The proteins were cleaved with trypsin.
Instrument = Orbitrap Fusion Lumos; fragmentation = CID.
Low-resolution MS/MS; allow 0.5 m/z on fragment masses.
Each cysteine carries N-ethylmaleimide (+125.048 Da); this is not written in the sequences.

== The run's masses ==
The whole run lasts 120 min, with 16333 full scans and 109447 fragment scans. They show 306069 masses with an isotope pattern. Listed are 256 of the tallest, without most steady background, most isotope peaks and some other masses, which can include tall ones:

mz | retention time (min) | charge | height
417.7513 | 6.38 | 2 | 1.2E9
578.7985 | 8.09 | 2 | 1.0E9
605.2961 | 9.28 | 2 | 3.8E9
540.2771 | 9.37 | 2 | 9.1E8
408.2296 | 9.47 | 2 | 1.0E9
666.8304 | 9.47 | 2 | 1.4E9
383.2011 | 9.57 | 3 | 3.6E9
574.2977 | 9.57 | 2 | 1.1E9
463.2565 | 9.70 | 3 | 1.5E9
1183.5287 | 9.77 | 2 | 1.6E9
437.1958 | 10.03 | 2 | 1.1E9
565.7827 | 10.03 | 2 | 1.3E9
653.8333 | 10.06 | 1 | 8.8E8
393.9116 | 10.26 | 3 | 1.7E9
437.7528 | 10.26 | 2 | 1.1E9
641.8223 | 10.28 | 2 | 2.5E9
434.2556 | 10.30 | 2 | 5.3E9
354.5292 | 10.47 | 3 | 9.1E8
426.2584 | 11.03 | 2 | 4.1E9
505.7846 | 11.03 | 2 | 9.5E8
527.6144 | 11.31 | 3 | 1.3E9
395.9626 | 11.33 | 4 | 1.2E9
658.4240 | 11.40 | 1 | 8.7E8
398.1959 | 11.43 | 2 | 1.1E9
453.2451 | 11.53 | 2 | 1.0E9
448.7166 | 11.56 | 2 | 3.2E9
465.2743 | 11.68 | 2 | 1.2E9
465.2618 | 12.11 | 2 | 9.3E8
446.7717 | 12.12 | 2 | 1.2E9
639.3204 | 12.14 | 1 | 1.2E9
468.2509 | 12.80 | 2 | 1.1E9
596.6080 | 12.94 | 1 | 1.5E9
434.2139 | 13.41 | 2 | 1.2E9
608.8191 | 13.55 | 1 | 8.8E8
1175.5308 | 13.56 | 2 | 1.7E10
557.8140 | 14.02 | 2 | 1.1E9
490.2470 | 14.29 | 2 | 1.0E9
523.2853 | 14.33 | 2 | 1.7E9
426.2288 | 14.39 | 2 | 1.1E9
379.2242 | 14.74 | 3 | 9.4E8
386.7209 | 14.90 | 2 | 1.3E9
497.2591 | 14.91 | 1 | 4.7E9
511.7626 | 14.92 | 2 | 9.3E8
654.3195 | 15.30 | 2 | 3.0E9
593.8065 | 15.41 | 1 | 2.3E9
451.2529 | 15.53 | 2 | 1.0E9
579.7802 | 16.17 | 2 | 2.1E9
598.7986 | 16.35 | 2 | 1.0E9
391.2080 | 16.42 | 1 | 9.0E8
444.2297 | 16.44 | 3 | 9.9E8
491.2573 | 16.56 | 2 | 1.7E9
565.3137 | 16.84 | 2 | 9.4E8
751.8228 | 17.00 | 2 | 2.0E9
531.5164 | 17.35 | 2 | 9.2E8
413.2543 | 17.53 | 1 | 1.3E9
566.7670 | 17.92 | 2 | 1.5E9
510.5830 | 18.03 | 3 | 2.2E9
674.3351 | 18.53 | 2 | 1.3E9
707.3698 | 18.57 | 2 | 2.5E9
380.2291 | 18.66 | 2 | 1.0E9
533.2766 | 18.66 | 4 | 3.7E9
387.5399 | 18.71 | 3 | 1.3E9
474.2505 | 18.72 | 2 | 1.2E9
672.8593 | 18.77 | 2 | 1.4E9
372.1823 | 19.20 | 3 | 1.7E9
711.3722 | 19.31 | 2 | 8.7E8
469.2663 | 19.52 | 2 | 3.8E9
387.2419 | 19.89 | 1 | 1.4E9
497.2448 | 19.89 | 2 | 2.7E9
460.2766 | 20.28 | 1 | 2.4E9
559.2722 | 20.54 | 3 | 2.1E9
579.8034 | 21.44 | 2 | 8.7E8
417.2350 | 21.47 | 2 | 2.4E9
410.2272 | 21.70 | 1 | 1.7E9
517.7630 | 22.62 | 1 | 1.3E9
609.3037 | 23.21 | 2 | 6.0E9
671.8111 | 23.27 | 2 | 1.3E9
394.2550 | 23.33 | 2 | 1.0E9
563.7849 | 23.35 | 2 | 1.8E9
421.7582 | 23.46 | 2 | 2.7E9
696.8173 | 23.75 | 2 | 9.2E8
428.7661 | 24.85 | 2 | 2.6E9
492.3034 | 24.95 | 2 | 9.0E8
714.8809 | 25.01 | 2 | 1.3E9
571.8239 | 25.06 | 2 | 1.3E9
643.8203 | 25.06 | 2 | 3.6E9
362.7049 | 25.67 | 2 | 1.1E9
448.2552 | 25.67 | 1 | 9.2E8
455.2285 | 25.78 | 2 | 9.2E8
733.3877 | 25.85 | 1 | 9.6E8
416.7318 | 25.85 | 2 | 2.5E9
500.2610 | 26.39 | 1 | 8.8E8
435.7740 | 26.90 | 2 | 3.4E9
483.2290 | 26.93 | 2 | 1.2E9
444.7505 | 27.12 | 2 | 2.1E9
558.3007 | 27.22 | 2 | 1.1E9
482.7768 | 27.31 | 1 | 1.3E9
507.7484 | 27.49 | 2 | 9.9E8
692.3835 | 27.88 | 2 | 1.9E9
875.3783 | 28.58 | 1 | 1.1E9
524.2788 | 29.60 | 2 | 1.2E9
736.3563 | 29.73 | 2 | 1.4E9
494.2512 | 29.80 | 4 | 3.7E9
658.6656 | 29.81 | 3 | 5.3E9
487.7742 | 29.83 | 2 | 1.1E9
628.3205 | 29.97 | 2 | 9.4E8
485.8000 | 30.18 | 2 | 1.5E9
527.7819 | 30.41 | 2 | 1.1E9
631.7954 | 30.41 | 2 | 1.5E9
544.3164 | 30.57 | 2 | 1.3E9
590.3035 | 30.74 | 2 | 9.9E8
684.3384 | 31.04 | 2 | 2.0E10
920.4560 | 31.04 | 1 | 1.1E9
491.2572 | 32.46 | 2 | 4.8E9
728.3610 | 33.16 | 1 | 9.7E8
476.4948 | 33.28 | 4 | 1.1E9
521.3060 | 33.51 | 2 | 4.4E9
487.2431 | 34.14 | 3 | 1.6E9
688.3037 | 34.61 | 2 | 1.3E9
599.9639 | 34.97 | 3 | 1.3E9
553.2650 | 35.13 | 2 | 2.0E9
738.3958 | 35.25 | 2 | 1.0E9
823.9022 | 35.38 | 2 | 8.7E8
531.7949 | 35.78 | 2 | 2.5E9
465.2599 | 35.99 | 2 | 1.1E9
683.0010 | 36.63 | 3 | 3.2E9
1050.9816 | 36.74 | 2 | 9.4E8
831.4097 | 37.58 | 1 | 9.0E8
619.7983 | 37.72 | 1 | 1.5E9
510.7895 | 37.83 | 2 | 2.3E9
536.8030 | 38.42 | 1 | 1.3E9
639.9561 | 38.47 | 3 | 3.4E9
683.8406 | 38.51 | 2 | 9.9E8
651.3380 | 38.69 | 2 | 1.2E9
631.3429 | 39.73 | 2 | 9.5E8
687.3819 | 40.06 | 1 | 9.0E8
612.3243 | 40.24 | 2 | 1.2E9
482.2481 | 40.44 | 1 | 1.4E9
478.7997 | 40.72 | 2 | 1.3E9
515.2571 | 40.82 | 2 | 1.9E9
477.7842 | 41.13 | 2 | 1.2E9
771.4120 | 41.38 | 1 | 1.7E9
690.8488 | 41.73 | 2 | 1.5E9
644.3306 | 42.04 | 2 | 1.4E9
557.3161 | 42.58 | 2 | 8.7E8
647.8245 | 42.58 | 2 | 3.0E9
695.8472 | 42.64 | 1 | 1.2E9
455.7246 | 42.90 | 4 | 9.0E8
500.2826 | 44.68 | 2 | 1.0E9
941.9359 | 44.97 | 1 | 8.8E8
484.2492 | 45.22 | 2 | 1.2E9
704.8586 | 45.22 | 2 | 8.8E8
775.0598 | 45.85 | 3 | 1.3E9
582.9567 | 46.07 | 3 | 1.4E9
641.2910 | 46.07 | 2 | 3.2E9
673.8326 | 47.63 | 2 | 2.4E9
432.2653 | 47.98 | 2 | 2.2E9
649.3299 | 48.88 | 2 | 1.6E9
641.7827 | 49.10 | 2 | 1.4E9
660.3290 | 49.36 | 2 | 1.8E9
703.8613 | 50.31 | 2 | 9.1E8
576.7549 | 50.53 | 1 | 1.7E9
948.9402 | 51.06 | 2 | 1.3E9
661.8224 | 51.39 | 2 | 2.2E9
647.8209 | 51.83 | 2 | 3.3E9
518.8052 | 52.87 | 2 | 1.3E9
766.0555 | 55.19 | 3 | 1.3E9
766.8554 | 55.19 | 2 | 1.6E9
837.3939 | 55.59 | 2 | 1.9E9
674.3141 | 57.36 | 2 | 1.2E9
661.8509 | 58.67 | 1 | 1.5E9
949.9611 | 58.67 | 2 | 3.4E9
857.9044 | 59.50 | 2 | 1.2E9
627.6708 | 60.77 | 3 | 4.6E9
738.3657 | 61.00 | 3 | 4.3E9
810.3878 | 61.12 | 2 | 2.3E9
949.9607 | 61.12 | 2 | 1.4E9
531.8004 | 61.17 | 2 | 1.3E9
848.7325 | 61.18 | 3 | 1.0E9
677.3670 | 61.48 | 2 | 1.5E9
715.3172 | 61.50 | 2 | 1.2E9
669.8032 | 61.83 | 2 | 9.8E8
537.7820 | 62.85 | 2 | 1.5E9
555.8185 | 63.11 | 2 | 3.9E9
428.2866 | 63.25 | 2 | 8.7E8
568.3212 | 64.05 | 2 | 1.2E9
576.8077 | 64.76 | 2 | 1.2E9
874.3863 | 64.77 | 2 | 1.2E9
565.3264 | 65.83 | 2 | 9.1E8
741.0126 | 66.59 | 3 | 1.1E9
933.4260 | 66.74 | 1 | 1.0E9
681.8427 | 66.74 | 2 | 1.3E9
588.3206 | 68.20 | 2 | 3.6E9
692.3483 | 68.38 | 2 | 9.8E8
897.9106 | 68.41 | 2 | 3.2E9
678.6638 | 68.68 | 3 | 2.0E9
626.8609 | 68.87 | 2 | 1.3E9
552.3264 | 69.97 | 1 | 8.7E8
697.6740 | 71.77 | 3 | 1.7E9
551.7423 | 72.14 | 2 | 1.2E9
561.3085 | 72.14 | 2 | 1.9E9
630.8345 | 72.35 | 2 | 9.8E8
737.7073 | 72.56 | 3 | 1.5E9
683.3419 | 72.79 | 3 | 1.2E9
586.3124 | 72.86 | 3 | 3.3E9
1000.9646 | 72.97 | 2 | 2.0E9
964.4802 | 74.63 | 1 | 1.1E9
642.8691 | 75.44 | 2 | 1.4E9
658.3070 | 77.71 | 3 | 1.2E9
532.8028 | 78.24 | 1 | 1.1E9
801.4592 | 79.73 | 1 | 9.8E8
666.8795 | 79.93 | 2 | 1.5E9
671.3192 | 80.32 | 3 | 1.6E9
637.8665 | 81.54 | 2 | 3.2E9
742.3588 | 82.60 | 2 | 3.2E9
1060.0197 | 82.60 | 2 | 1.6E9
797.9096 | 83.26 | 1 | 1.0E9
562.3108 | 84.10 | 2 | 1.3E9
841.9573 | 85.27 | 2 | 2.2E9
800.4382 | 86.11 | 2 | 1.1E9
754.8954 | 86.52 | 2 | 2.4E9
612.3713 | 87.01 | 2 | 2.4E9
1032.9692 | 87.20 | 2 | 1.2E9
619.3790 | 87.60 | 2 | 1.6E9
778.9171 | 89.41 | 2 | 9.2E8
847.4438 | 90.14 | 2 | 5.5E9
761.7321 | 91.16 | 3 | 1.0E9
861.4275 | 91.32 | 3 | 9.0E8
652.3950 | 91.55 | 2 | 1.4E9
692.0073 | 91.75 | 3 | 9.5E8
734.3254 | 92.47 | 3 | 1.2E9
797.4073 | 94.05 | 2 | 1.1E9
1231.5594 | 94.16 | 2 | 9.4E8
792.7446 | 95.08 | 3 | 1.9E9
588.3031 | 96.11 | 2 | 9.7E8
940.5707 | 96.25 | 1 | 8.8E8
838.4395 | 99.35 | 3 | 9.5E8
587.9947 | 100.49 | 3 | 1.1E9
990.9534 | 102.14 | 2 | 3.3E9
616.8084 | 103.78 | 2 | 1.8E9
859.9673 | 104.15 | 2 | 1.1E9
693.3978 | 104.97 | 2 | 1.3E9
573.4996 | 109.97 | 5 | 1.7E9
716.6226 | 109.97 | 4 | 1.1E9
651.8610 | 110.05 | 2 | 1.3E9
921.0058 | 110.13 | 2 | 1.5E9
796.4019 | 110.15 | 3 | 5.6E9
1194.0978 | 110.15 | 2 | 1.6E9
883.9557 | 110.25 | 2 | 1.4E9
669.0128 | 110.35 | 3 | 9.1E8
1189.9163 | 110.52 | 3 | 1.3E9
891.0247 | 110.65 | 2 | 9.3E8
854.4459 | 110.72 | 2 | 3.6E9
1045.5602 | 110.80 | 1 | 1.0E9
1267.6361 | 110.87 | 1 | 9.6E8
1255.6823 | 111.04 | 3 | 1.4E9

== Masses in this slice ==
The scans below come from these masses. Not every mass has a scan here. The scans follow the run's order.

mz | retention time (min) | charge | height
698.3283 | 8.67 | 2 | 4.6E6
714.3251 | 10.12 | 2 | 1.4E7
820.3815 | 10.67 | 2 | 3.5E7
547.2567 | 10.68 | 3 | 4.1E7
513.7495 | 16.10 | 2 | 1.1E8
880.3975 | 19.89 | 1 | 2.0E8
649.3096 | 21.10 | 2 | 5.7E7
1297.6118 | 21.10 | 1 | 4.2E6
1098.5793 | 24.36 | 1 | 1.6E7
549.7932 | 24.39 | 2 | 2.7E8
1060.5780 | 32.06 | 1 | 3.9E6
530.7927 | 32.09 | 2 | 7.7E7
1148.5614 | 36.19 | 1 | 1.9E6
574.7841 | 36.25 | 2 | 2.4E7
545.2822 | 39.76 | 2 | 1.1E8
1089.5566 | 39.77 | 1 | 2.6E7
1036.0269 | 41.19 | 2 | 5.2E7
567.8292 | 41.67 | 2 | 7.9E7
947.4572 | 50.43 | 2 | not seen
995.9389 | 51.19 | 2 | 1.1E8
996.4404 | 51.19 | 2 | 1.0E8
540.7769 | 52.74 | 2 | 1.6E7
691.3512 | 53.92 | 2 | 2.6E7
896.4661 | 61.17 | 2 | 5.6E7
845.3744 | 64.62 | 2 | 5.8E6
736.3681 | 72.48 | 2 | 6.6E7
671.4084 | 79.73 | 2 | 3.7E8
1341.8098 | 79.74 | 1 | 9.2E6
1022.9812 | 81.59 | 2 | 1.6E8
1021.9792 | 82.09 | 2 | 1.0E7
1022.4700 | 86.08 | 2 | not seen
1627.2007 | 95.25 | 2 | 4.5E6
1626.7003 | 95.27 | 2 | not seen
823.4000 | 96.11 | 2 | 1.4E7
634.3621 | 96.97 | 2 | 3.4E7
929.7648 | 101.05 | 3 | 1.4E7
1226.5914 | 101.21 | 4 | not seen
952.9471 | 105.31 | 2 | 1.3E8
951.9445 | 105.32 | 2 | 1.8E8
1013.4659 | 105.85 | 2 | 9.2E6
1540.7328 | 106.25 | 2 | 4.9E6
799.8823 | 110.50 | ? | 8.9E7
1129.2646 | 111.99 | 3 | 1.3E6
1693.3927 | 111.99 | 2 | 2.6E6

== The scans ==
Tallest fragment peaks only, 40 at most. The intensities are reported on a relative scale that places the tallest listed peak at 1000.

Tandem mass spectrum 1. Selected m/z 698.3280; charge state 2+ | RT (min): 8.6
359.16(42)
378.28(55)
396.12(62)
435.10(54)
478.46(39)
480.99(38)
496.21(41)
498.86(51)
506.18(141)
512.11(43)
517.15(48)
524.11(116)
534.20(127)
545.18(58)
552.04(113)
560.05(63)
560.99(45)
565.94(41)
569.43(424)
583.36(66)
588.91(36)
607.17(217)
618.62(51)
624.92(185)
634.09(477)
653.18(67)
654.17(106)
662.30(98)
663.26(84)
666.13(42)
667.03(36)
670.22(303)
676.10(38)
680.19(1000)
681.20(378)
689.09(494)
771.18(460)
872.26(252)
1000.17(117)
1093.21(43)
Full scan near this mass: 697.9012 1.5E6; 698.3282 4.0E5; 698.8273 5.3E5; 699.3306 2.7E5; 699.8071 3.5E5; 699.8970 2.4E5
Peptide call: EEHQTPEGEALR (0.99)
Annotation: 359.16 = y3; 396.12 = b3; 496.21 = a4; 506.18 = b4-18; 524.11 = b4; 545.18 = y5; 569.43 = y10^2+; 607.17 = b5-18; 624.92 = b5 or y11-18^2+; 634.09 = y11^2+; 689.09 = prec-18^2+; 771.18 = y7; 872.26 = y8; 1000.17 = y9

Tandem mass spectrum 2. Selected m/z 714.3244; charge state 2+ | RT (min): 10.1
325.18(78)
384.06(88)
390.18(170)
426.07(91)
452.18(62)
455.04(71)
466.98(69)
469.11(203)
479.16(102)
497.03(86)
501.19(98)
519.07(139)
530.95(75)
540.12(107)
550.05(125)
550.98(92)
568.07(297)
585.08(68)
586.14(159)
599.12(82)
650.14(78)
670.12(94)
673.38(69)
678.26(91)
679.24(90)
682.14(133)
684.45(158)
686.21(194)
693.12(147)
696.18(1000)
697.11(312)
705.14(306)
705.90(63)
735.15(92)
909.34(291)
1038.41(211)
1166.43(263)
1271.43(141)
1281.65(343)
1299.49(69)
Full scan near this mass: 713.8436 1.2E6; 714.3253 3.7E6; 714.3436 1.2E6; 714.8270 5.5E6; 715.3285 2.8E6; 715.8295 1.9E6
Peptide call: RPYFESEEGADK (0.99)
Annotation: 390.18 = y4; 455.04 = b7^2+; 501.19 = y5-18; 519.07 = y5; 693.12 = b5; 705.14 = prec-18^2+; 735.15 = y7; 909.34 = b7; 1038.41 = b8; 1166.43 = b10; 1271.43 = y11; 1281.65 = b11

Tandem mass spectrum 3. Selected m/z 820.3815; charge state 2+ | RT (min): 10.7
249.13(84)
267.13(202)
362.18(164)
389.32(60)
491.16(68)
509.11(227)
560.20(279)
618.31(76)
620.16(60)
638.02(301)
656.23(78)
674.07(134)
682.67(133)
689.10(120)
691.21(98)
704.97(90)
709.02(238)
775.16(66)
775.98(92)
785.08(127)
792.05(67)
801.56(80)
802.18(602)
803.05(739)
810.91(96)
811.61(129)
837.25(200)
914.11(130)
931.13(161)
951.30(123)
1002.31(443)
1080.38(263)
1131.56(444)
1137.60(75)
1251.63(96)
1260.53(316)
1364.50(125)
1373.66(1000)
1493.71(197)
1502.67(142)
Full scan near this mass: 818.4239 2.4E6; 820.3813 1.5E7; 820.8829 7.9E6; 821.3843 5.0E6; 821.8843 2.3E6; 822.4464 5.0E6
Peptide call: HELEEAQNEGNLEK (0.99)
Annotation: 249.13 = b2-18; 267.13 = b2; 362.18 = b3-18; 389.32 = y3; 491.16 = b4-18; 509.11 = b4; 560.20 = y5; 620.16 = b5-18; 638.02 = b5; 682.67 = b12^2+; 689.10 = y6; 691.21 = b6-18; 709.02 = b6; 803.05 = y7; 811.61 = prec-18^2+; 837.25 = b7; 931.13 = y8; 951.30 = b8; 1002.31 = y9; 1080.38 = b9; 1131.56 = y10; 1137.60 = b10; 1251.63 = b11; 1260.53 = y11; 1364.50 = b12; 1373.66 = y12; 1493.71 = b13; 1502.67 = y13

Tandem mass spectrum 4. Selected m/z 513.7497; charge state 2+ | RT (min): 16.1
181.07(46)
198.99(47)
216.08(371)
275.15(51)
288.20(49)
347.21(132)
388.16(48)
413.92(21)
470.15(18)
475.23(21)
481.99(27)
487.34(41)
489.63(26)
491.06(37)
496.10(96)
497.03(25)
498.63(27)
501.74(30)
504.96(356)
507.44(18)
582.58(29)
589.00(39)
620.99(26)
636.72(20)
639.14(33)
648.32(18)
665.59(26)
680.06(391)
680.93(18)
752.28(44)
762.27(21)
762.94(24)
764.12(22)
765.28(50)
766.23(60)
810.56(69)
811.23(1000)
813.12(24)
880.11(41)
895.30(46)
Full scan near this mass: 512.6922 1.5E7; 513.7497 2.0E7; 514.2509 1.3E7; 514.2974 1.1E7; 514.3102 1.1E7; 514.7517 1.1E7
Peptide call: SQMYEIGAK (0.99)
Annotation: 198.99 = b2-17; 216.08 = b2; 275.15 = y3; 347.21 = b3; 388.16 = y4; 504.96 = prec-18^2+; 639.14 = b5; 680.06 = y6; 680.93 = y6 isotope; 752.28 = b6; 811.23 = y7; 880.11 = b8

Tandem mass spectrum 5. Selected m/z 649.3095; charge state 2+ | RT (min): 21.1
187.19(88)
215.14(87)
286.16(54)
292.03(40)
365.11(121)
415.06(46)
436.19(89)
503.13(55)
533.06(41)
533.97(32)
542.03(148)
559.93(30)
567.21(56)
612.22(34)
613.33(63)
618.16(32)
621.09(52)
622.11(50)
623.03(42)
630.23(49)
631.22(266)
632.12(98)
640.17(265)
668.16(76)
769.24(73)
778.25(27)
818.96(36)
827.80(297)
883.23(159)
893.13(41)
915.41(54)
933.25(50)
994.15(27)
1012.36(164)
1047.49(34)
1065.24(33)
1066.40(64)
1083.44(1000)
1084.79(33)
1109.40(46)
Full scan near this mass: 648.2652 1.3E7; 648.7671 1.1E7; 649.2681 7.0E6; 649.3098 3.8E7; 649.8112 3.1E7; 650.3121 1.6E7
Peptide call: TIAENTTMASMK (0.99)
Annotation: 187.19 = a2; 215.14 = b2; 286.16 = b3; 365.11 = y3; 415.06 = b4; 436.19 = y4; 542.03 = y10^2+; 567.21 = y5; 612.22 = b6-18; 613.33 = b6-17; 630.23 = b6; 640.17 = prec-18^2+; 668.16 = y6; 769.24 = y7; 883.23 = y8; 915.41 = b9-18; 933.25 = b9; 1012.36 = y9; 1066.40 = y10-17; 1083.44 = y10

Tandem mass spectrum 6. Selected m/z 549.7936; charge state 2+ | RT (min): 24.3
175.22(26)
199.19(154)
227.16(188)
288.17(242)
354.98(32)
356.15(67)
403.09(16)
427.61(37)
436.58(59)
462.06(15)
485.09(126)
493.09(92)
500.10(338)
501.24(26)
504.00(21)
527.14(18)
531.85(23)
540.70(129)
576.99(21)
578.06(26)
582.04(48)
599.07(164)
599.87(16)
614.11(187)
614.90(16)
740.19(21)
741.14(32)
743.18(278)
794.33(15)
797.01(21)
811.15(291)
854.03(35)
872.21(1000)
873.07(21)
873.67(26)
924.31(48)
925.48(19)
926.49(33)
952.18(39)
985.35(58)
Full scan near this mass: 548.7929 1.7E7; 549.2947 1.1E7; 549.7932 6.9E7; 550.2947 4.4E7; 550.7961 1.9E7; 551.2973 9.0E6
Peptide call: ILEENPDIR (0.99)
Annotation: 199.19 = a2; 227.16 = b2; 288.17 = y2; 356.15 = b3; 403.09 = y3; 436.58 = y7^2+; 485.09 = b4; 493.09 = y8^2+; 500.10 = y4; 501.24 = y4 isotope; 540.70 = prec-18^2+; 582.04 = b5-17; 599.07 = b5; 599.87 = b5 isotope; 614.11 = y5; 743.18 = y6; 811.15 = b7; 872.21 = y7; 873.07 = y7 isotope; 924.31 = b8; 925.48 = b8 isotope; 985.35 = y8

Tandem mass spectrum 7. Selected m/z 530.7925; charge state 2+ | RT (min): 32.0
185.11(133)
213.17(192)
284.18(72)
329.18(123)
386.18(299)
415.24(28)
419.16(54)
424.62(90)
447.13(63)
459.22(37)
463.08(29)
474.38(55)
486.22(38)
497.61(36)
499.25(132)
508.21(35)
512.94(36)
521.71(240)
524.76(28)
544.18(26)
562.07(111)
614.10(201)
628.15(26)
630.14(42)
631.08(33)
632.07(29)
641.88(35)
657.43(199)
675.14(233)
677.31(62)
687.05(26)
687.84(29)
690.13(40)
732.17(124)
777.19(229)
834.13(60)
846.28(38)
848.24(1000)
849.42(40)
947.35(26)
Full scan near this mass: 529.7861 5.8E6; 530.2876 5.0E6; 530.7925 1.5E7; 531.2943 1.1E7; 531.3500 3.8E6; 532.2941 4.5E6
Peptide call: IVAYDIGPGR (0.99)
Annotation: 185.11 = a2; 213.17 = b2; 284.18 = b3; 329.18 = y3; 386.18 = y4; 419.16 = a4; 424.62 = y8^2+; 447.13 = b4; 499.25 = y5; 521.71 = prec-18^2+; 544.18 = b5-18; 562.07 = b5; 614.10 = y6; 675.14 = b6; 732.17 = b7; 777.19 = y7; 848.24 = y8; 849.42 = y8 isotope; 947.35 = y9

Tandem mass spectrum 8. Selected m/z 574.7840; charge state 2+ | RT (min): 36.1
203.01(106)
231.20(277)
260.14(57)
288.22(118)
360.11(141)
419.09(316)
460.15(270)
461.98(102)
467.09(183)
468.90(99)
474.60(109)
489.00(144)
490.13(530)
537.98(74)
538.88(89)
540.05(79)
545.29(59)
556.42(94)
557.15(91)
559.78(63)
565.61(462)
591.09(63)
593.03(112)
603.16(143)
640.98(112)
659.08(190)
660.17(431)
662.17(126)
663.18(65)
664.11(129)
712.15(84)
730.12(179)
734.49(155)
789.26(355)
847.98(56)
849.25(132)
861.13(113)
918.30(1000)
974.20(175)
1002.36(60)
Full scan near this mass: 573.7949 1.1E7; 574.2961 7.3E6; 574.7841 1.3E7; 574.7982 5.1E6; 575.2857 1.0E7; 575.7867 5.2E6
Peptide call: TEEEGLAMIR (0.99)
Annotation: 203.01 = a2; 288.22 = y2; 360.11 = b3; 419.09 = y3; 489.00 = b4; 490.13 = y4; 565.61 = prec-18^2+; 603.16 = y5; 659.08 = b6; 660.17 = y6; 712.15 = b7-18; 730.12 = b7; 789.26 = y7; 861.13 = b8; 918.30 = y8; 974.20 = b9

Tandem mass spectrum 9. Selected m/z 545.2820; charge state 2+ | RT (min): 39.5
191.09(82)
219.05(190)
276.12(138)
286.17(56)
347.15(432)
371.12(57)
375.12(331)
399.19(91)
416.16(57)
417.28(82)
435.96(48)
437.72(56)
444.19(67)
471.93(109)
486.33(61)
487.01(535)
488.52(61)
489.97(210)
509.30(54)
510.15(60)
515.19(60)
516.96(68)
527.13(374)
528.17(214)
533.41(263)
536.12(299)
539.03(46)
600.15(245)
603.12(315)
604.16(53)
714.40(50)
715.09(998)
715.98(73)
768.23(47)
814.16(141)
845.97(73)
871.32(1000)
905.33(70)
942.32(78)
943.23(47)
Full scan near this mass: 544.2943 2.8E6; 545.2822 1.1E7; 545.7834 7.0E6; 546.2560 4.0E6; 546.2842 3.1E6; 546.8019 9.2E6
Peptide call: FAGVDIPNEK (0.99)
Annotation: 191.09 = a2; 219.05 = b2; 276.12 = y2 or b3; 375.12 = b4; 435.96 = y8^2+; 471.93 = b5-18 or y9^2+; 487.01 = y4; 489.97 = b5; 536.12 = prec-18^2+; 600.15 = y5; 603.12 = b6; 604.16 = b6 isotope; 715.09 = y6; 715.98 = y6 isotope; 814.16 = b8 or y7; 871.32 = y8; 942.32 = y9

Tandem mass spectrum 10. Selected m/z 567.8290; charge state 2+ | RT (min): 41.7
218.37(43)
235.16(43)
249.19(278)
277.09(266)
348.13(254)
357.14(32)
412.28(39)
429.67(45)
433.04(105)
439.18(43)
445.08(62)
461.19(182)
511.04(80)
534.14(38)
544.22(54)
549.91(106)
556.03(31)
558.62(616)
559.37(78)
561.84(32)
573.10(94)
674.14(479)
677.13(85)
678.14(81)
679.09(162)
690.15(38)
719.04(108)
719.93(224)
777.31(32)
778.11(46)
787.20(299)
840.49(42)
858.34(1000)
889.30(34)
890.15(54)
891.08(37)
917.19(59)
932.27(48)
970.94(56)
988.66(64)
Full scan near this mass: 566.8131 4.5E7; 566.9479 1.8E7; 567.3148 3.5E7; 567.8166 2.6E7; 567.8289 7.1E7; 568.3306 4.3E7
Peptide call: LYALTQNLAK (0.99)
Annotation: 249.19 = a2; 277.09 = b2; 348.13 = b3; 429.67 = y8^2+; 433.04 = a4; 445.08 = y4; 461.19 = b4; 511.04 = y9^2+; 534.14 = a5; 544.22 = b5-18; 556.03 = y5-17; 558.62 = prec-18^2+; 573.10 = y5; 674.14 = y6; 690.15 = b6; 787.20 = y7 or b7-17; 858.34 = y8; 889.30 = a8; 917.19 = b8

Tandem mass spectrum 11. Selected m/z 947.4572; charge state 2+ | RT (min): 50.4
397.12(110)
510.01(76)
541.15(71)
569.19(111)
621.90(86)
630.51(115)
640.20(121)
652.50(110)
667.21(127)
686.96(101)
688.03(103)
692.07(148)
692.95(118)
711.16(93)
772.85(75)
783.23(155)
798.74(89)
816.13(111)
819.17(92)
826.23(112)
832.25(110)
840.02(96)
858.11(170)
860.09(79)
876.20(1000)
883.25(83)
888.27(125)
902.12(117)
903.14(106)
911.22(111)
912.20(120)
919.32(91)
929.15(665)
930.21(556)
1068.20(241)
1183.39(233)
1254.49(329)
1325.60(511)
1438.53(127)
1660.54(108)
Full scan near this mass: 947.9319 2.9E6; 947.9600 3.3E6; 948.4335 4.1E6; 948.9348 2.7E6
Peptide call: TPEQIAADEGTEAALYSK (0.99)
Annotation: 397.12 = y3; 510.01 = y4; 541.15 = a5; 569.19 = b5; 640.20 = b6; 652.50 = y6; 711.16 = b7; 826.23 = b8; 1068.20 = y10; 1183.39 = y11; 1254.49 = y12; 1325.60 = y13; 1438.53 = y14; 1660.54 = b16

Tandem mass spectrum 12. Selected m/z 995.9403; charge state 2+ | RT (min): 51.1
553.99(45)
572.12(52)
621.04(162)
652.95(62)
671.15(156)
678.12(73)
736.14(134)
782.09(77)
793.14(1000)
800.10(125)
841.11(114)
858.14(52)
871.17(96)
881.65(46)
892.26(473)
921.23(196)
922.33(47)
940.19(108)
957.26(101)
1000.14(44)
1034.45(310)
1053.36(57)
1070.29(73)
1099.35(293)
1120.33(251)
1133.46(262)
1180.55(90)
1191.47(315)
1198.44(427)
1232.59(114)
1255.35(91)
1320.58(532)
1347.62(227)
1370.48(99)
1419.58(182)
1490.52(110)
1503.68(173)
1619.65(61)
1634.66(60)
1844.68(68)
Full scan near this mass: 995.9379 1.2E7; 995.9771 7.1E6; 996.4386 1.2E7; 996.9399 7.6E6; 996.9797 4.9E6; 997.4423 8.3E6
Peptide call: AGDGAEAVEAEVVGDSEEEK (0.99)
Annotation: 553.99 = b7-18; 572.12 = b7; 621.04 = y5; 671.15 = b8; 736.14 = y6; 782.09 = b9-18; 793.14 = y7; 800.10 = b9; 871.17 = b10; 892.26 = y8; 1000.14 = b11; 1099.35 = b12; 1120.33 = y10; 1180.55 = b13-18; 1191.47 = y11; 1198.44 = b13; 1255.35 = b14; 1320.58 = y12; 1370.48 = b15; 1419.58 = y13; 1490.52 = y14; 1619.65 = y15

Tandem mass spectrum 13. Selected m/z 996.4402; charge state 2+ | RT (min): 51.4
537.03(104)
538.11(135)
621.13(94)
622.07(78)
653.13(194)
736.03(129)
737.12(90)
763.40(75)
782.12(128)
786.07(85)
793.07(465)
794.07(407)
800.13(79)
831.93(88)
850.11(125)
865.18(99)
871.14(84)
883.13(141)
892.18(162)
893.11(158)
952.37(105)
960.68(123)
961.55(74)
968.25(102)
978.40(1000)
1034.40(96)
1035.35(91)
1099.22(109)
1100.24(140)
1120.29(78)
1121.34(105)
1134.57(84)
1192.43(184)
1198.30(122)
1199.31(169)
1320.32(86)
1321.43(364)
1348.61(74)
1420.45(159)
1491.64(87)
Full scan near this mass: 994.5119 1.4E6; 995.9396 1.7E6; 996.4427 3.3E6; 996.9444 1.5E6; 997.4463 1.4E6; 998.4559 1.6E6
Peptide call: AGDGAEAVEAEVVGDSEEEK with an M+1 precursor (0.90)
Annotation: 621.13 = y5; 653.13 = b8-18; 736.03 = y6; 782.12 = b9-18; 793.07 = y7; 800.13 = b9; 865.18 = y17-18^2+; 871.14 = b10; 892.18 = y8; 960.68 = y19^2+; 1099.22 = b12; 1120.29 = y10; 1198.30 = b13; 1320.32 = y12

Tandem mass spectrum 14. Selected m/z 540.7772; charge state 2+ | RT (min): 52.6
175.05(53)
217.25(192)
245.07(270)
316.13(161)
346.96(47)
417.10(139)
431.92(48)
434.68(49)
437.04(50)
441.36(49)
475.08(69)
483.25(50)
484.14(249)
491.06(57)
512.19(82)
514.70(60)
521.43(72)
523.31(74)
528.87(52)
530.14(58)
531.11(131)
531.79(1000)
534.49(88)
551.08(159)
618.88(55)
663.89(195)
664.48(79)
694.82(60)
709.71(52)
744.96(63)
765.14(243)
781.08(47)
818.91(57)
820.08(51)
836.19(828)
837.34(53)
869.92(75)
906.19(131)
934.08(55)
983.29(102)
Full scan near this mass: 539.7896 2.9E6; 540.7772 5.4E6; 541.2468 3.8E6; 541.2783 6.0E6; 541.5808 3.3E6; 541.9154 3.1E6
Peptide call: PFATLNFDR (0.99)
Annotation: 175.05 = y1; 245.07 = b2; 316.13 = b3; 417.10 = b4; 437.04 = y3; 512.19 = b5-18; 530.14 = b5; 531.79 = prec-18^2+; 551.08 = y4; 663.89 = y5; 765.14 = y6; 836.19 = y7; 837.34 = y7 isotope; 906.19 = b8; 983.29 = y8

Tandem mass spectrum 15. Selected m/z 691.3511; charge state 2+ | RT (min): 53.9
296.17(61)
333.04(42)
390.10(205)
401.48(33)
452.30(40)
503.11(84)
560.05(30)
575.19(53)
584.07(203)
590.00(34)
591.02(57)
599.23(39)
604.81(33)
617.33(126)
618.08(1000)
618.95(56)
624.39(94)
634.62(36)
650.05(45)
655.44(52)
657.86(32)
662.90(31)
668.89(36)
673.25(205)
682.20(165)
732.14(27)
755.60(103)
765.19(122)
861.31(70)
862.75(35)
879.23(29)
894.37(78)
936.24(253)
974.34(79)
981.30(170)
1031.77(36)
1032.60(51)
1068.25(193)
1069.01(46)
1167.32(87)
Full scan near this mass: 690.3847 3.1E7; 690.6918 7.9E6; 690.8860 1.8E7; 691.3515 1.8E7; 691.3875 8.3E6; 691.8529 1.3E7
Peptide call: LTVSSEDFIGGTR (0.99)
Annotation: 296.17 = b3-18; 333.04 = y3; 390.10 = y4; 503.11 = y5; 584.07 = y11^2+; 599.23 = b6-18; 617.33 = b6; 634.62 = y12^2+; 650.05 = y6; 682.20 = prec-18^2+; 732.14 = b7; 765.19 = y7; 861.31 = b8-18; 879.23 = b8; 894.37 = y8; 974.34 = b9-18; 981.30 = y9; 1068.25 = y10; 1167.32 = y11

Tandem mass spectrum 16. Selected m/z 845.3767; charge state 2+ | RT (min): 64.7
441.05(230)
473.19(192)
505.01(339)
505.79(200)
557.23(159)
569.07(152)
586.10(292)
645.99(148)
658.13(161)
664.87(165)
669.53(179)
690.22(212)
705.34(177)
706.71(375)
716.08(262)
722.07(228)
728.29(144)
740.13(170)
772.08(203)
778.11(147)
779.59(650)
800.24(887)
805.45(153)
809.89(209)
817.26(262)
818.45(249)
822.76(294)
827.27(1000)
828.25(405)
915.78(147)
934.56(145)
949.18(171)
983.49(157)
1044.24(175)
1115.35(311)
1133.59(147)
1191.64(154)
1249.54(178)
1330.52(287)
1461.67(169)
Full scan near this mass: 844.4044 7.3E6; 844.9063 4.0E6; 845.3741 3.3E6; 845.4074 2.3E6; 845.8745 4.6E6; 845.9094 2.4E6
Peptide call: MPMSQAQEAFQMYK (0.99)
Annotation: 441.05 = y3; 557.23 = b5-18; 569.07 = y4; 645.99 = b6; 716.08 = y5; 779.59 = y13^2+; 1044.24 = y8; 1115.35 = y9; 1249.54 = b11; 1330.52 = y11; 1461.67 = y12

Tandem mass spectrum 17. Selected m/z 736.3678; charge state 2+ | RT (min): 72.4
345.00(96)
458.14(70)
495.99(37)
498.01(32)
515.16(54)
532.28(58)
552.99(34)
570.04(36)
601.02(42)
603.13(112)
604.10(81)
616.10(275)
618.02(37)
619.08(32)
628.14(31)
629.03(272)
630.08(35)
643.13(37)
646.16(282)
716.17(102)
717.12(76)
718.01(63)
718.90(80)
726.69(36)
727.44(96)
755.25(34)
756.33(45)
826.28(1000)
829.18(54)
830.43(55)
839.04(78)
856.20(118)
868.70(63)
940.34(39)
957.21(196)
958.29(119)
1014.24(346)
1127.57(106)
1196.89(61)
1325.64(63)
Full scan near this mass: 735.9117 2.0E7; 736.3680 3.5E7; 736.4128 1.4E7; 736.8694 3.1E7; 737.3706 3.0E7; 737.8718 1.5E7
Peptide call: VNMLGMPLPNEEK (0.99)
Annotation: 345.00 = b3; 458.14 = b4; 498.01 = b5-17; 515.16 = b5; 616.10 = y5; 628.14 = b6-18; 629.03 = b6-17; 630.08 = b6-17 isotope; 646.16 = b6; 727.44 = prec-18^2+; 826.28 = y7; 856.20 = b8; 940.34 = y8-17; 957.21 = y8; 958.29 = y8 isotope; 1014.24 = y9; 1127.57 = y10; 1325.64 = b12

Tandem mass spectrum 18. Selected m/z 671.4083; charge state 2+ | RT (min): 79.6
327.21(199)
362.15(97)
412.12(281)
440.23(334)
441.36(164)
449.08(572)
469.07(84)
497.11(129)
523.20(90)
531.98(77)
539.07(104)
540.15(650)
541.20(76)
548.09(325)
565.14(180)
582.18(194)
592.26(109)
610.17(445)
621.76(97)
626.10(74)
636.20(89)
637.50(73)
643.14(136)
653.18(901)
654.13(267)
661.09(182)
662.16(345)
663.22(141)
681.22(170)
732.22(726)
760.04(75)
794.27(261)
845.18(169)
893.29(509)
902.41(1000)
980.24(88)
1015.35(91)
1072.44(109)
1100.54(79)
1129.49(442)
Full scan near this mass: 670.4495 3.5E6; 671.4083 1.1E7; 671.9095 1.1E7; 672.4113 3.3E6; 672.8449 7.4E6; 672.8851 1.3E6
Peptide call: VLGGLGIAIVSTNK (0.99)
Annotation: 327.21 = b4; 362.15 = y3; 412.12 = a5; 440.23 = b5; 449.08 = y4; 469.07 = a6; 497.11 = b6; 548.09 = y5; 565.14 = y12^2+; 582.18 = a7; 592.26 = b7-18; 610.17 = b7; 621.76 = y13^2+; 643.14 = y6-18; 661.09 = y6; 662.16 = prec-18^2+; 681.22 = b8; 732.22 = y7; 794.27 = b9; 845.18 = y8; 893.29 = b10; 902.41 = y9; 1015.35 = y10; 1072.44 = y11; 1129.49 = y12

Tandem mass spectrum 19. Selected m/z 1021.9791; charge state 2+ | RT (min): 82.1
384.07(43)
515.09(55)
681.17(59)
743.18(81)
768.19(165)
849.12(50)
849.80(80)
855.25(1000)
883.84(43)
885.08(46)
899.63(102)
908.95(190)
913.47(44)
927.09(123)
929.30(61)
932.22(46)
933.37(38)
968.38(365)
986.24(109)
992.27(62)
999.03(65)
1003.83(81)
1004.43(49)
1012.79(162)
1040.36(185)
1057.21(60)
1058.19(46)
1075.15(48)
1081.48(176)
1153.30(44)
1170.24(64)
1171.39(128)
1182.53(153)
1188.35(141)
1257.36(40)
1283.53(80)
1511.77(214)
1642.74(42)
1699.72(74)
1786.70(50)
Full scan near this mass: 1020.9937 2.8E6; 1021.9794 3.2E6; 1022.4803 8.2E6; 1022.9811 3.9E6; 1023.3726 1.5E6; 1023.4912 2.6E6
Peptide call: QGASGMCTTLISSNGYLSK (0.99)
Annotation: 384.07 = b5-17; 515.09 = b6-17; 681.17 = y6; 743.18 = b7-17; 768.19 = y7; 855.25 = y8; 929.30 = y17^2+; 968.38 = y9; 1012.79 = prec-18^2+; 1057.21 = b10-18; 1058.19 = b10-18 isotope; 1081.48 = y10; 1171.39 = b11-17; 1182.53 = y11; 1188.35 = b11; 1257.36 = b12-18; 1283.53 = y12; 1511.77 = y13; 1642.74 = y14; 1699.72 = y15; 1786.70 = y16

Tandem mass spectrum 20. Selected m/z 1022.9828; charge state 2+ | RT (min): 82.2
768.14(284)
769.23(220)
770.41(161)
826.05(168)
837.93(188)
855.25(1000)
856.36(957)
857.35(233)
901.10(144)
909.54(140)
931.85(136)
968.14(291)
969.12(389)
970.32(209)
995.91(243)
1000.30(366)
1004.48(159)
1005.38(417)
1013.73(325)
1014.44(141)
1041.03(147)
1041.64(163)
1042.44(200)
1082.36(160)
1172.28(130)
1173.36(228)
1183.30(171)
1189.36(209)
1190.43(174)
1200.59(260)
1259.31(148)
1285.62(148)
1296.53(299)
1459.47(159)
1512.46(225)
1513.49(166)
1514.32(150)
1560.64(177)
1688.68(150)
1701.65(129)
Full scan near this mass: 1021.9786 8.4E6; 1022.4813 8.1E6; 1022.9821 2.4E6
Peptide call: QGASGMCTTLISSNGYLSK with an M+2 precursor (0.35); else QGASGMCTTLISSN(deam)GYLSK with an M+1 precursor (0.20)
Either deamidation, or the instrument picked a heavier isotope.
Annotation under the best match: 768.14 = y7; 855.25 = y8; 968.14 = y9; 1013.73 = prec-17^2+; 1459.47 = b14-17

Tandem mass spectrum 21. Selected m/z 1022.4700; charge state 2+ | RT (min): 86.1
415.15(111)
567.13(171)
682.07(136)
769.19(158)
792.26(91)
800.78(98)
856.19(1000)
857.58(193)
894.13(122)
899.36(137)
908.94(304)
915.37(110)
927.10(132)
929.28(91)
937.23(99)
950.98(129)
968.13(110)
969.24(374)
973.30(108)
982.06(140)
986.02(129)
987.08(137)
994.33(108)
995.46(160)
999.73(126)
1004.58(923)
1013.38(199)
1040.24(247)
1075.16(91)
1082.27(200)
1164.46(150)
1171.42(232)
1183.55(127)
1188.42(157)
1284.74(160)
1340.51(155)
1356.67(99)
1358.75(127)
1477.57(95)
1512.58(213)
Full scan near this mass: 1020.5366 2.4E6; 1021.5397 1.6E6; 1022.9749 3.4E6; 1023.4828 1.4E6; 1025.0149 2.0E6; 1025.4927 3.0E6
Peptide call: QGASGMCTTLISSN(deam)GYLSK (0.98)
Annotation: 567.13 = y5; 682.07 = y6; 769.19 = y7; 856.19 = y8; 969.24 = y9; 1013.38 = prec-18^2+; 1075.16 = b10; 1082.27 = y10; 1171.42 = b11-17; 1183.55 = y11; 1188.42 = b11; 1284.74 = y12; 1477.57 = b14; 1512.58 = y13

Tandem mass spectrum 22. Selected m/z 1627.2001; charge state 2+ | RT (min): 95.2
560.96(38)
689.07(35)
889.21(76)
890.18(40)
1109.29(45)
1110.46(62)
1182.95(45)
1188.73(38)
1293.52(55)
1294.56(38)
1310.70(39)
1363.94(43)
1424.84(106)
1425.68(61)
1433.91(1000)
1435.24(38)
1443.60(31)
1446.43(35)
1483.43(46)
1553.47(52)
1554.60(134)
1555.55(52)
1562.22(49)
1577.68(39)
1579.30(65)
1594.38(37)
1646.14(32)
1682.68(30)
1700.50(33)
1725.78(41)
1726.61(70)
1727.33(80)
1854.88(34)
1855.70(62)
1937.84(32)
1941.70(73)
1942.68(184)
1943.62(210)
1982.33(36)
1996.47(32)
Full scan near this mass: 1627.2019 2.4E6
Peptide call: GETVPYGTDYN(deam)ISEGDSCEGYTVQALDSR with an M+1 precursor (0.40); else GETVPYGTDYNISEGDSCEGYTVQ(deam)ALDSR with an M+1 precursor (0.35); else GETVPYGTDYNISEGDSCEGYTVQALDSR with an M+2 precursor (0.15)
Either deamidation, or the instrument picked a heavier isotope.
Annotation under the best match: 560.96 = y5; 689.07 = y6; 889.21 = y8; 890.18 = y8 isotope; 1109.29 = y10; 1293.52 = b12-18; 1424.84 = y25-18^2+ or y25-17^2+; 1433.91 = y25^2+; 1553.47 = y13; 1682.68 = b16-17; 1941.70 = y17; 1996.47 = b18-18

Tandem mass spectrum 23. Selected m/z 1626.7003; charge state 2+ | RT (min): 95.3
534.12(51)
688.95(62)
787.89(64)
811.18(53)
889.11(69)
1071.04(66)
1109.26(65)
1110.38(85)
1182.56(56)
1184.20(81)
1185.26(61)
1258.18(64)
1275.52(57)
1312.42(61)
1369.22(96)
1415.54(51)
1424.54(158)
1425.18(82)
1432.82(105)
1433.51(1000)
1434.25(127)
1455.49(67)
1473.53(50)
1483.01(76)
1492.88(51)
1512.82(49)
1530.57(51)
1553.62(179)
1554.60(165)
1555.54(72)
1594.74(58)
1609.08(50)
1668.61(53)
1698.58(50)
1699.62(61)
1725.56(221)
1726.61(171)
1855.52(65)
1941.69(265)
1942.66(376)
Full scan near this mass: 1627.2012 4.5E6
Peptide call: GETVPYGTDYNISEGDSCEGYTVQALDSR with an M+1 precursor (0.75); else GETVPYGTDYN(deam)ISEGDSCEGYTVQALDSR (0.15)
Either deamidation, or the instrument picked a heavier isotope.
Annotation under the best match: 688.95 = y6; 889.11 = y8; 1109.26 = y10; 1369.22 = a13; 1424.54 = y25-18^2+ or y25-17^2+; 1433.51 = y25^2+; 1473.53 = y26-18^2+; 1553.62 = y13; 1554.60 = y13 isotope; 1668.61 = y14; 1698.58 = b16; 1699.62 = b16 isotope; 1725.56 = y15; 1726.61 = y15 isotope; 1941.69 = y17; 1942.66 = y17 isotope

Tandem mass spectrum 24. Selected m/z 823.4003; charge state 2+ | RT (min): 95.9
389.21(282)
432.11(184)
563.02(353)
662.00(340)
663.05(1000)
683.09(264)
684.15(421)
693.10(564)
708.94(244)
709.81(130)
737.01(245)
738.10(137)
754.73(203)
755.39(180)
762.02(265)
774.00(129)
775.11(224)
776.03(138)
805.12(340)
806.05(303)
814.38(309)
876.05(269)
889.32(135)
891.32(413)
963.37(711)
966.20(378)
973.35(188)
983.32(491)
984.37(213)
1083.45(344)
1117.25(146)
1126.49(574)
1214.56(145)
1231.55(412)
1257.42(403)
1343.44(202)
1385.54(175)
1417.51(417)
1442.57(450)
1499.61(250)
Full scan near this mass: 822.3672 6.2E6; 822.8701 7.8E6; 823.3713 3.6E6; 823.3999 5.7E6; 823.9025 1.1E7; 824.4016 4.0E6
Peptide call: FIQMYSDVVMEVGK (0.99)
Annotation: 389.21 = b3; 432.11 = y4; 563.02 = y5; 662.00 = y6; 683.09 = b5; 693.10 = y12^2+; 814.38 = prec-18^2+; 876.05 = y8; 963.37 = y9; 1083.45 = b9; 1126.49 = y10; 1214.56 = b10; 1257.42 = y11; 1343.44 = b11; 1385.54 = y12; 1442.57 = b12; 1499.61 = b13

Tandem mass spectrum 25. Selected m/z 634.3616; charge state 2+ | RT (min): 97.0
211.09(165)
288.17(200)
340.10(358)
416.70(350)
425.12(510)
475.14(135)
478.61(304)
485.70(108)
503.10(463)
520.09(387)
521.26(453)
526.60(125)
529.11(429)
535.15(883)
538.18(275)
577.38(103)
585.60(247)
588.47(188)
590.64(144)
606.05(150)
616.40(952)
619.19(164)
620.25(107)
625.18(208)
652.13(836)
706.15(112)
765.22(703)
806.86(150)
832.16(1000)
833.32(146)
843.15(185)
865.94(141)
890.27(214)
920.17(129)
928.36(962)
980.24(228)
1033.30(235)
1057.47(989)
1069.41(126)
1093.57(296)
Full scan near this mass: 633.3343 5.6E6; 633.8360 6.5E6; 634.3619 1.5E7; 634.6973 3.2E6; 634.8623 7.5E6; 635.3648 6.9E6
Peptide call: PLEYINLHIR (0.99)
Annotation: 211.09 = b2; 288.17 = y2; 340.10 = b3; 425.12 = y3; 475.14 = a4; 503.10 = b4; 520.09 = y4-18 or y8-18^2+; 529.11 = y8^2+; 538.18 = y4; 585.60 = y9^2+; 616.40 = b5; 625.18 = prec-18^2+; 652.13 = y5; 765.22 = y6; 843.15 = b7; 928.36 = y7; 980.24 = b8; 1057.47 = y8; 1093.57 = b9

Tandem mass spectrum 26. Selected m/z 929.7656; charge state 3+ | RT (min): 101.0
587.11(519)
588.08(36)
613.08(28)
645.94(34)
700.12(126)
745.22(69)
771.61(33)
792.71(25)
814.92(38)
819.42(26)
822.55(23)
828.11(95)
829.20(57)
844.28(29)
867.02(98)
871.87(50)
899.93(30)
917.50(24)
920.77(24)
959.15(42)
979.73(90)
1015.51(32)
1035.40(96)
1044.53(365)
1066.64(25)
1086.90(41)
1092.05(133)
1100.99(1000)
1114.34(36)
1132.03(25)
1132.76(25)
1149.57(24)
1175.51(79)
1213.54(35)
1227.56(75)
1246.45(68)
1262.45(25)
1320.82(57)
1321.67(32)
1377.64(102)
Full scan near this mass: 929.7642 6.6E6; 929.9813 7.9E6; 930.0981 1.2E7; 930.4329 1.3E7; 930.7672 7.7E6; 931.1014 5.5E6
Peptide call: GLPAFGIYGHDVCEASDTEIPEDVK (0.90)
Annotation: 587.11 = y5; 588.08 = y5 isotope; 700.12 = y6; 792.71 = b14^2+; 828.11 = b15^2+; 867.02 = y23-18^3+; 871.87 = b16^2+; 979.73 = b18^2+; 1035.40 = b19-18^2+; 1044.53 = b19^2+; 1092.05 = b20-18^2+; 1100.99 = b20^2+; 1149.57 = b21^2+; 1227.56 = b12

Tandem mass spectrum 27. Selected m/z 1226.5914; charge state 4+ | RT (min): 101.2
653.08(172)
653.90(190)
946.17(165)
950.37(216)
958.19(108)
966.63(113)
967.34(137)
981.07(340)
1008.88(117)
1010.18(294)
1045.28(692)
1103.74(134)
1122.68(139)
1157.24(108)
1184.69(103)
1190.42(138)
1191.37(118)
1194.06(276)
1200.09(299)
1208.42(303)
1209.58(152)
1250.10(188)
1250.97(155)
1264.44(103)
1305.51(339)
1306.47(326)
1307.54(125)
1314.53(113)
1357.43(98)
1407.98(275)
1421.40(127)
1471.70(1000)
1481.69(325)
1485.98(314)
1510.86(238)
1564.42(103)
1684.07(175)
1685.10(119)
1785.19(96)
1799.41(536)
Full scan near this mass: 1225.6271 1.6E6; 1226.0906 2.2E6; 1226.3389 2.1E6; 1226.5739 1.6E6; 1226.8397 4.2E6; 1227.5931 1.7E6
Peptide call: none found

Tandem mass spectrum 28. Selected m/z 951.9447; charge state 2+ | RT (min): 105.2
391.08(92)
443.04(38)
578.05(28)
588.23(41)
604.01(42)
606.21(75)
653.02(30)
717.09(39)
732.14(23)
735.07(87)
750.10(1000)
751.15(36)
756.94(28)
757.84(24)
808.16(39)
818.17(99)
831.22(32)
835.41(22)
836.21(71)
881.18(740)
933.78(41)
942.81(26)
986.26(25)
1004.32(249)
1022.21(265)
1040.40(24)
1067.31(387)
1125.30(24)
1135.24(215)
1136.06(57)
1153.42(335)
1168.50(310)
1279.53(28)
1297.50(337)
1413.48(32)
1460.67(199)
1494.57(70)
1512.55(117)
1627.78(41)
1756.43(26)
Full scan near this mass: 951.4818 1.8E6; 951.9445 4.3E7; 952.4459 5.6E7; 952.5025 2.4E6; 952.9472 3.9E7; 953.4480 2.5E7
Peptide call: LTDLYETWMPYVDEK (0.99)
Annotation: 391.08 = y3; 443.04 = b4; 578.05 = a5; 588.23 = b5-18; 606.21 = b5; 653.02 = y5; 717.09 = b6-18; 732.14 = y6-18; 735.07 = b6; 750.10 = y6; 751.15 = y6 isotope; 818.17 = b7-18; 836.21 = b7; 881.18 = y7; 942.81 = prec-18^2+; 1004.32 = b8-18; 1022.21 = b8; 1067.31 = y8; 1125.30 = a9; 1135.24 = b9-18; 1136.06 = b9-18 isotope; 1153.42 = b9; 1168.50 = y9; 1279.53 = y10-18; 1297.50 = y10; 1413.48 = b11; 1460.67 = y11; 1494.57 = b12-18; 1512.55 = b12; 1627.78 = b13; 1756.43 = b14

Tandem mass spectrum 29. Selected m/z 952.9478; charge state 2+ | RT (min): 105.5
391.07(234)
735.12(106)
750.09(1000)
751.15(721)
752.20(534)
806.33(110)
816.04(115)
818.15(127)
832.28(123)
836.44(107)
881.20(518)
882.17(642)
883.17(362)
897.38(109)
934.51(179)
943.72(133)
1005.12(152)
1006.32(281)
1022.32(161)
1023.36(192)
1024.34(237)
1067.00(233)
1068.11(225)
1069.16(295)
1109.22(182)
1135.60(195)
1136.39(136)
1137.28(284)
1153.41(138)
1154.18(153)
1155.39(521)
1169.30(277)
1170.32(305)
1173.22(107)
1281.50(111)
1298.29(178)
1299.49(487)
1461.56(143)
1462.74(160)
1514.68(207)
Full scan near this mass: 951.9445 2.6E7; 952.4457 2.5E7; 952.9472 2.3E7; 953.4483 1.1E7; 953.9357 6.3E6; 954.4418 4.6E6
Peptide call: LTDLYETWMPYVDEK with an M+2 precursor (0.90)
Annotation: 391.07 = y3; 735.12 = b6; 750.09 = y6; 818.15 = b7-18; 881.20 = y7; 1022.32 = b8; 1153.41 = b9

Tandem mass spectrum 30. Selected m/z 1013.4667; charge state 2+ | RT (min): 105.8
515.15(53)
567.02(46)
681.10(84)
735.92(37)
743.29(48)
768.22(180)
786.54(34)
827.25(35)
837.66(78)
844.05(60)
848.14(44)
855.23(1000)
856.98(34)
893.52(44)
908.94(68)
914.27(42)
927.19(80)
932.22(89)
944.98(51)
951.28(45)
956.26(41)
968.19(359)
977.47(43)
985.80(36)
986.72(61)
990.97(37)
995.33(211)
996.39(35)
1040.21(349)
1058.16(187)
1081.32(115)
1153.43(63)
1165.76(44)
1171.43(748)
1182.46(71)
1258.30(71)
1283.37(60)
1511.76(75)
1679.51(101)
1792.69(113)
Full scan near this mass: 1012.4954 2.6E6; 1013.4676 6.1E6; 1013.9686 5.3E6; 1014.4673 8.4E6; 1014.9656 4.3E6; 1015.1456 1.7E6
Against scan 19, this peptide measures about 17.02 Da lighter. Shared peaks include that scan's y6, y7, y8, y9, y10, y11 and y12. Shifted by that mass: scan 19's b11 to 1171.43.
Peptide call: (pyro)-QGASGMCTTLISSNGYLSK (0.99)
Annotation: 515.15 = b6; 567.02 = y5; 681.10 = y6; 743.29 = b7; 768.22 = y7; 827.25 = b8-17; 844.05 = b8; 855.23 = y8; 927.19 = b9-18; 944.98 = b9; 951.28 = y9-17; 968.19 = y9; 1040.21 = b10-18; 1058.16 = b10; 1081.32 = y10; 1153.43 = b11-18; 1171.43 = b11; 1182.46 = y11; 1258.30 = b12; 1283.37 = y12; 1679.51 = b16; 1792.69 = b17

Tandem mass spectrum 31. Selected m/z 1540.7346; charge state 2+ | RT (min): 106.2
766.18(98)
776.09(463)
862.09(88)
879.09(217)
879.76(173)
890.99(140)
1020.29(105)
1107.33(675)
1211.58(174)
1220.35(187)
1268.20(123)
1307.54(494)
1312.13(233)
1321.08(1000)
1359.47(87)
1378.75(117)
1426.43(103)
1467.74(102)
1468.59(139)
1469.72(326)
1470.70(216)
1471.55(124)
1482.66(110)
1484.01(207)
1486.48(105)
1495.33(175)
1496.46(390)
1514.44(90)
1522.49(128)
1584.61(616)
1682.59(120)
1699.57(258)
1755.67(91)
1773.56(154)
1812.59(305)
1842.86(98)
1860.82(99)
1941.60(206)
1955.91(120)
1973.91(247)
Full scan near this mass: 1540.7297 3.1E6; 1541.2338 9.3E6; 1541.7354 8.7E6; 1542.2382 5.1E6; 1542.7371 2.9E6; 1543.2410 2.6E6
Peptide call: IPNDPATGLPYELDNYSISEDGTVTGVDK (0.99)
Annotation: 766.18 = b8; 776.09 = y8; 862.09 = b9-17; 879.09 = b9; 890.99 = y9; 1020.29 = y10; 1107.33 = y11; 1220.35 = y12; 1268.20 = b12; 1307.54 = y13; 1312.13 = y25-18^2+; 1321.08 = y25^2+; 1378.75 = y26^2+; 1426.43 = y27-18^2+; 1468.59 = a14; 1484.01 = y28^2+; 1496.46 = b14; 1584.61 = y15; 1682.59 = y16-17; 1699.57 = y16; 1755.67 = b16-18; 1773.56 = b16; 1812.59 = y17; 1860.82 = b17; 1941.60 = y18; 1973.91 = b18

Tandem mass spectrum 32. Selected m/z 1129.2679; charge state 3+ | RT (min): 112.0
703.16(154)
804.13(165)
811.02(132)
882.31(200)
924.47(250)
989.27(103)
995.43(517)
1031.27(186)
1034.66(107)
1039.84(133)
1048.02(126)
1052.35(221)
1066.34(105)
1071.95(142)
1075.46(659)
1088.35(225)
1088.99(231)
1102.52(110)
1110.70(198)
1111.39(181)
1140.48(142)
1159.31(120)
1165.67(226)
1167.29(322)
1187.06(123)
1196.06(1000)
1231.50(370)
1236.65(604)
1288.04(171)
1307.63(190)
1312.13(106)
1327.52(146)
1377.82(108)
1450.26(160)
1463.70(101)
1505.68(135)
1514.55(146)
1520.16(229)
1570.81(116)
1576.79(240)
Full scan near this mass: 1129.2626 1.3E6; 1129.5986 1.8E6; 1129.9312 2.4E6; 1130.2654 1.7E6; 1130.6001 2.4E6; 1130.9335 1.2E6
Peptide call: IADEVVAIIAGLAATEVEGVSSMAGNITNELISK (0.90)
Annotation: 703.16 = y6; 804.13 = y7; 811.02 = y16^2+; 924.47 = b9; 989.27 = y19^2+; 995.43 = b10; 1039.84 = y20^2+; 1052.35 = b11; 1075.46 = y21^2+; 1088.35 = y10; 1111.39 = y22^2+; 1140.48 = b24-18^2+; 1159.31 = y11; 1165.67 = b12; 1167.29 = y23^2+; 1187.06 = y24-18^2+; 1196.06 = y24^2+; 1231.50 = y25^2+; 1236.65 = b13; 1288.04 = y26^2+; 1307.63 = b14; 1463.70 = b30^2+; 1520.16 = b31^2+; 1576.79 = b32^2+

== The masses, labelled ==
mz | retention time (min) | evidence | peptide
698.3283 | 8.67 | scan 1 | EEHQTPEGEALR
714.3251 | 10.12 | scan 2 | RPYFESEEGADK
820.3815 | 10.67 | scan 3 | HELEEAQNEGNLEK
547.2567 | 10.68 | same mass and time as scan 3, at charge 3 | HELEEAQNEGNLEK
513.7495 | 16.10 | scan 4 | SQMYEIGAK
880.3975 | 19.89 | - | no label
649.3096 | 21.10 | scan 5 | TIAENTTMASMK
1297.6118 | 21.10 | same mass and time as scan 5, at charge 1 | TIAENTTMASMK
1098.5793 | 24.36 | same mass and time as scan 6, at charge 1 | ILEENPDIR
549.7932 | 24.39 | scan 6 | ILEENPDIR
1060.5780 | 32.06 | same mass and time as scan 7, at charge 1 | IVAYDIGPGR
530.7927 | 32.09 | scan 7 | IVAYDIGPGR
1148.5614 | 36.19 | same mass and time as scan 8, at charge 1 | TEEEGLAMIR
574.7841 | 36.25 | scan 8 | TEEEGLAMIR
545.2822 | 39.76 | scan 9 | FAGVDIPNEK
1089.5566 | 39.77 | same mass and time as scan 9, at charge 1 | FAGVDIPNEK
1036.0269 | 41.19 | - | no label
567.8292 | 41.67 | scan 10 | LYALTQNLAK
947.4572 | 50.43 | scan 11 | TPEQIAADEGTEAALYSK
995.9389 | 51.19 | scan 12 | AGDGAEAVEAEVVGDSEEEK
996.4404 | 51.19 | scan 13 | AGDGAEAVEAEVVGDSEEEK with an M+1 precursor
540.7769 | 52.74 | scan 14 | PFATLNFDR
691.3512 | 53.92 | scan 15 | LTVSSEDFIGGTR
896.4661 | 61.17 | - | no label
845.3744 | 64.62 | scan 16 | MPMSQAQEAFQMYK
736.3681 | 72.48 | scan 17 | VNMLGMPLPNEEK
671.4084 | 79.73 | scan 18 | VLGGLGIAIVSTNK
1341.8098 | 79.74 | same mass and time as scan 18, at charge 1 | VLGGLGIAIVSTNK
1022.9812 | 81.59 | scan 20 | QGASGMCTTLISSNGYLSK with an M+2 precursor (only a guess)
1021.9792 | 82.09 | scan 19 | QGASGMCTTLISSNGYLSK
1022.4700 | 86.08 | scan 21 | QGASGMCTTLISSN(deam)GYLSK
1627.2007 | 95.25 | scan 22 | GETVPYGTDYN(deam)ISEGDSCEGYTVQALDSR with an M+1 precursor (uncertain)
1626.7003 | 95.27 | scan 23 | GETVPYGTDYNISEGDSCEGYTVQALDSR with an M+1 precursor (uncertain)
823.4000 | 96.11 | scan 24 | FIQMYSDVVMEVGK
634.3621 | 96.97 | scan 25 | PLEYINLHIR
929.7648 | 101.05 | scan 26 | GLPAFGIYGHDVCEASDTEIPEDVK
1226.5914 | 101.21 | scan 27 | no label
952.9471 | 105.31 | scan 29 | LTDLYETWMPYVDEK with an M+2 precursor
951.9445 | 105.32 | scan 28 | LTDLYETWMPYVDEK
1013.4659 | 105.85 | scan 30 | (pyro)-QGASGMCTTLISSNGYLSK
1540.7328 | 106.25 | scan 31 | IPNDPATGLPYELDNYSISEDGTVTGVDK
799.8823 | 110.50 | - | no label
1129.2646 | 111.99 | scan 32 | IADEVVAIIAGLAATEVEGVSSMAGNITNELISK
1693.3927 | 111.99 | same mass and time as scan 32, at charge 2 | IADEVVAIIAGLAATEVEGVSSMAGNITNELISK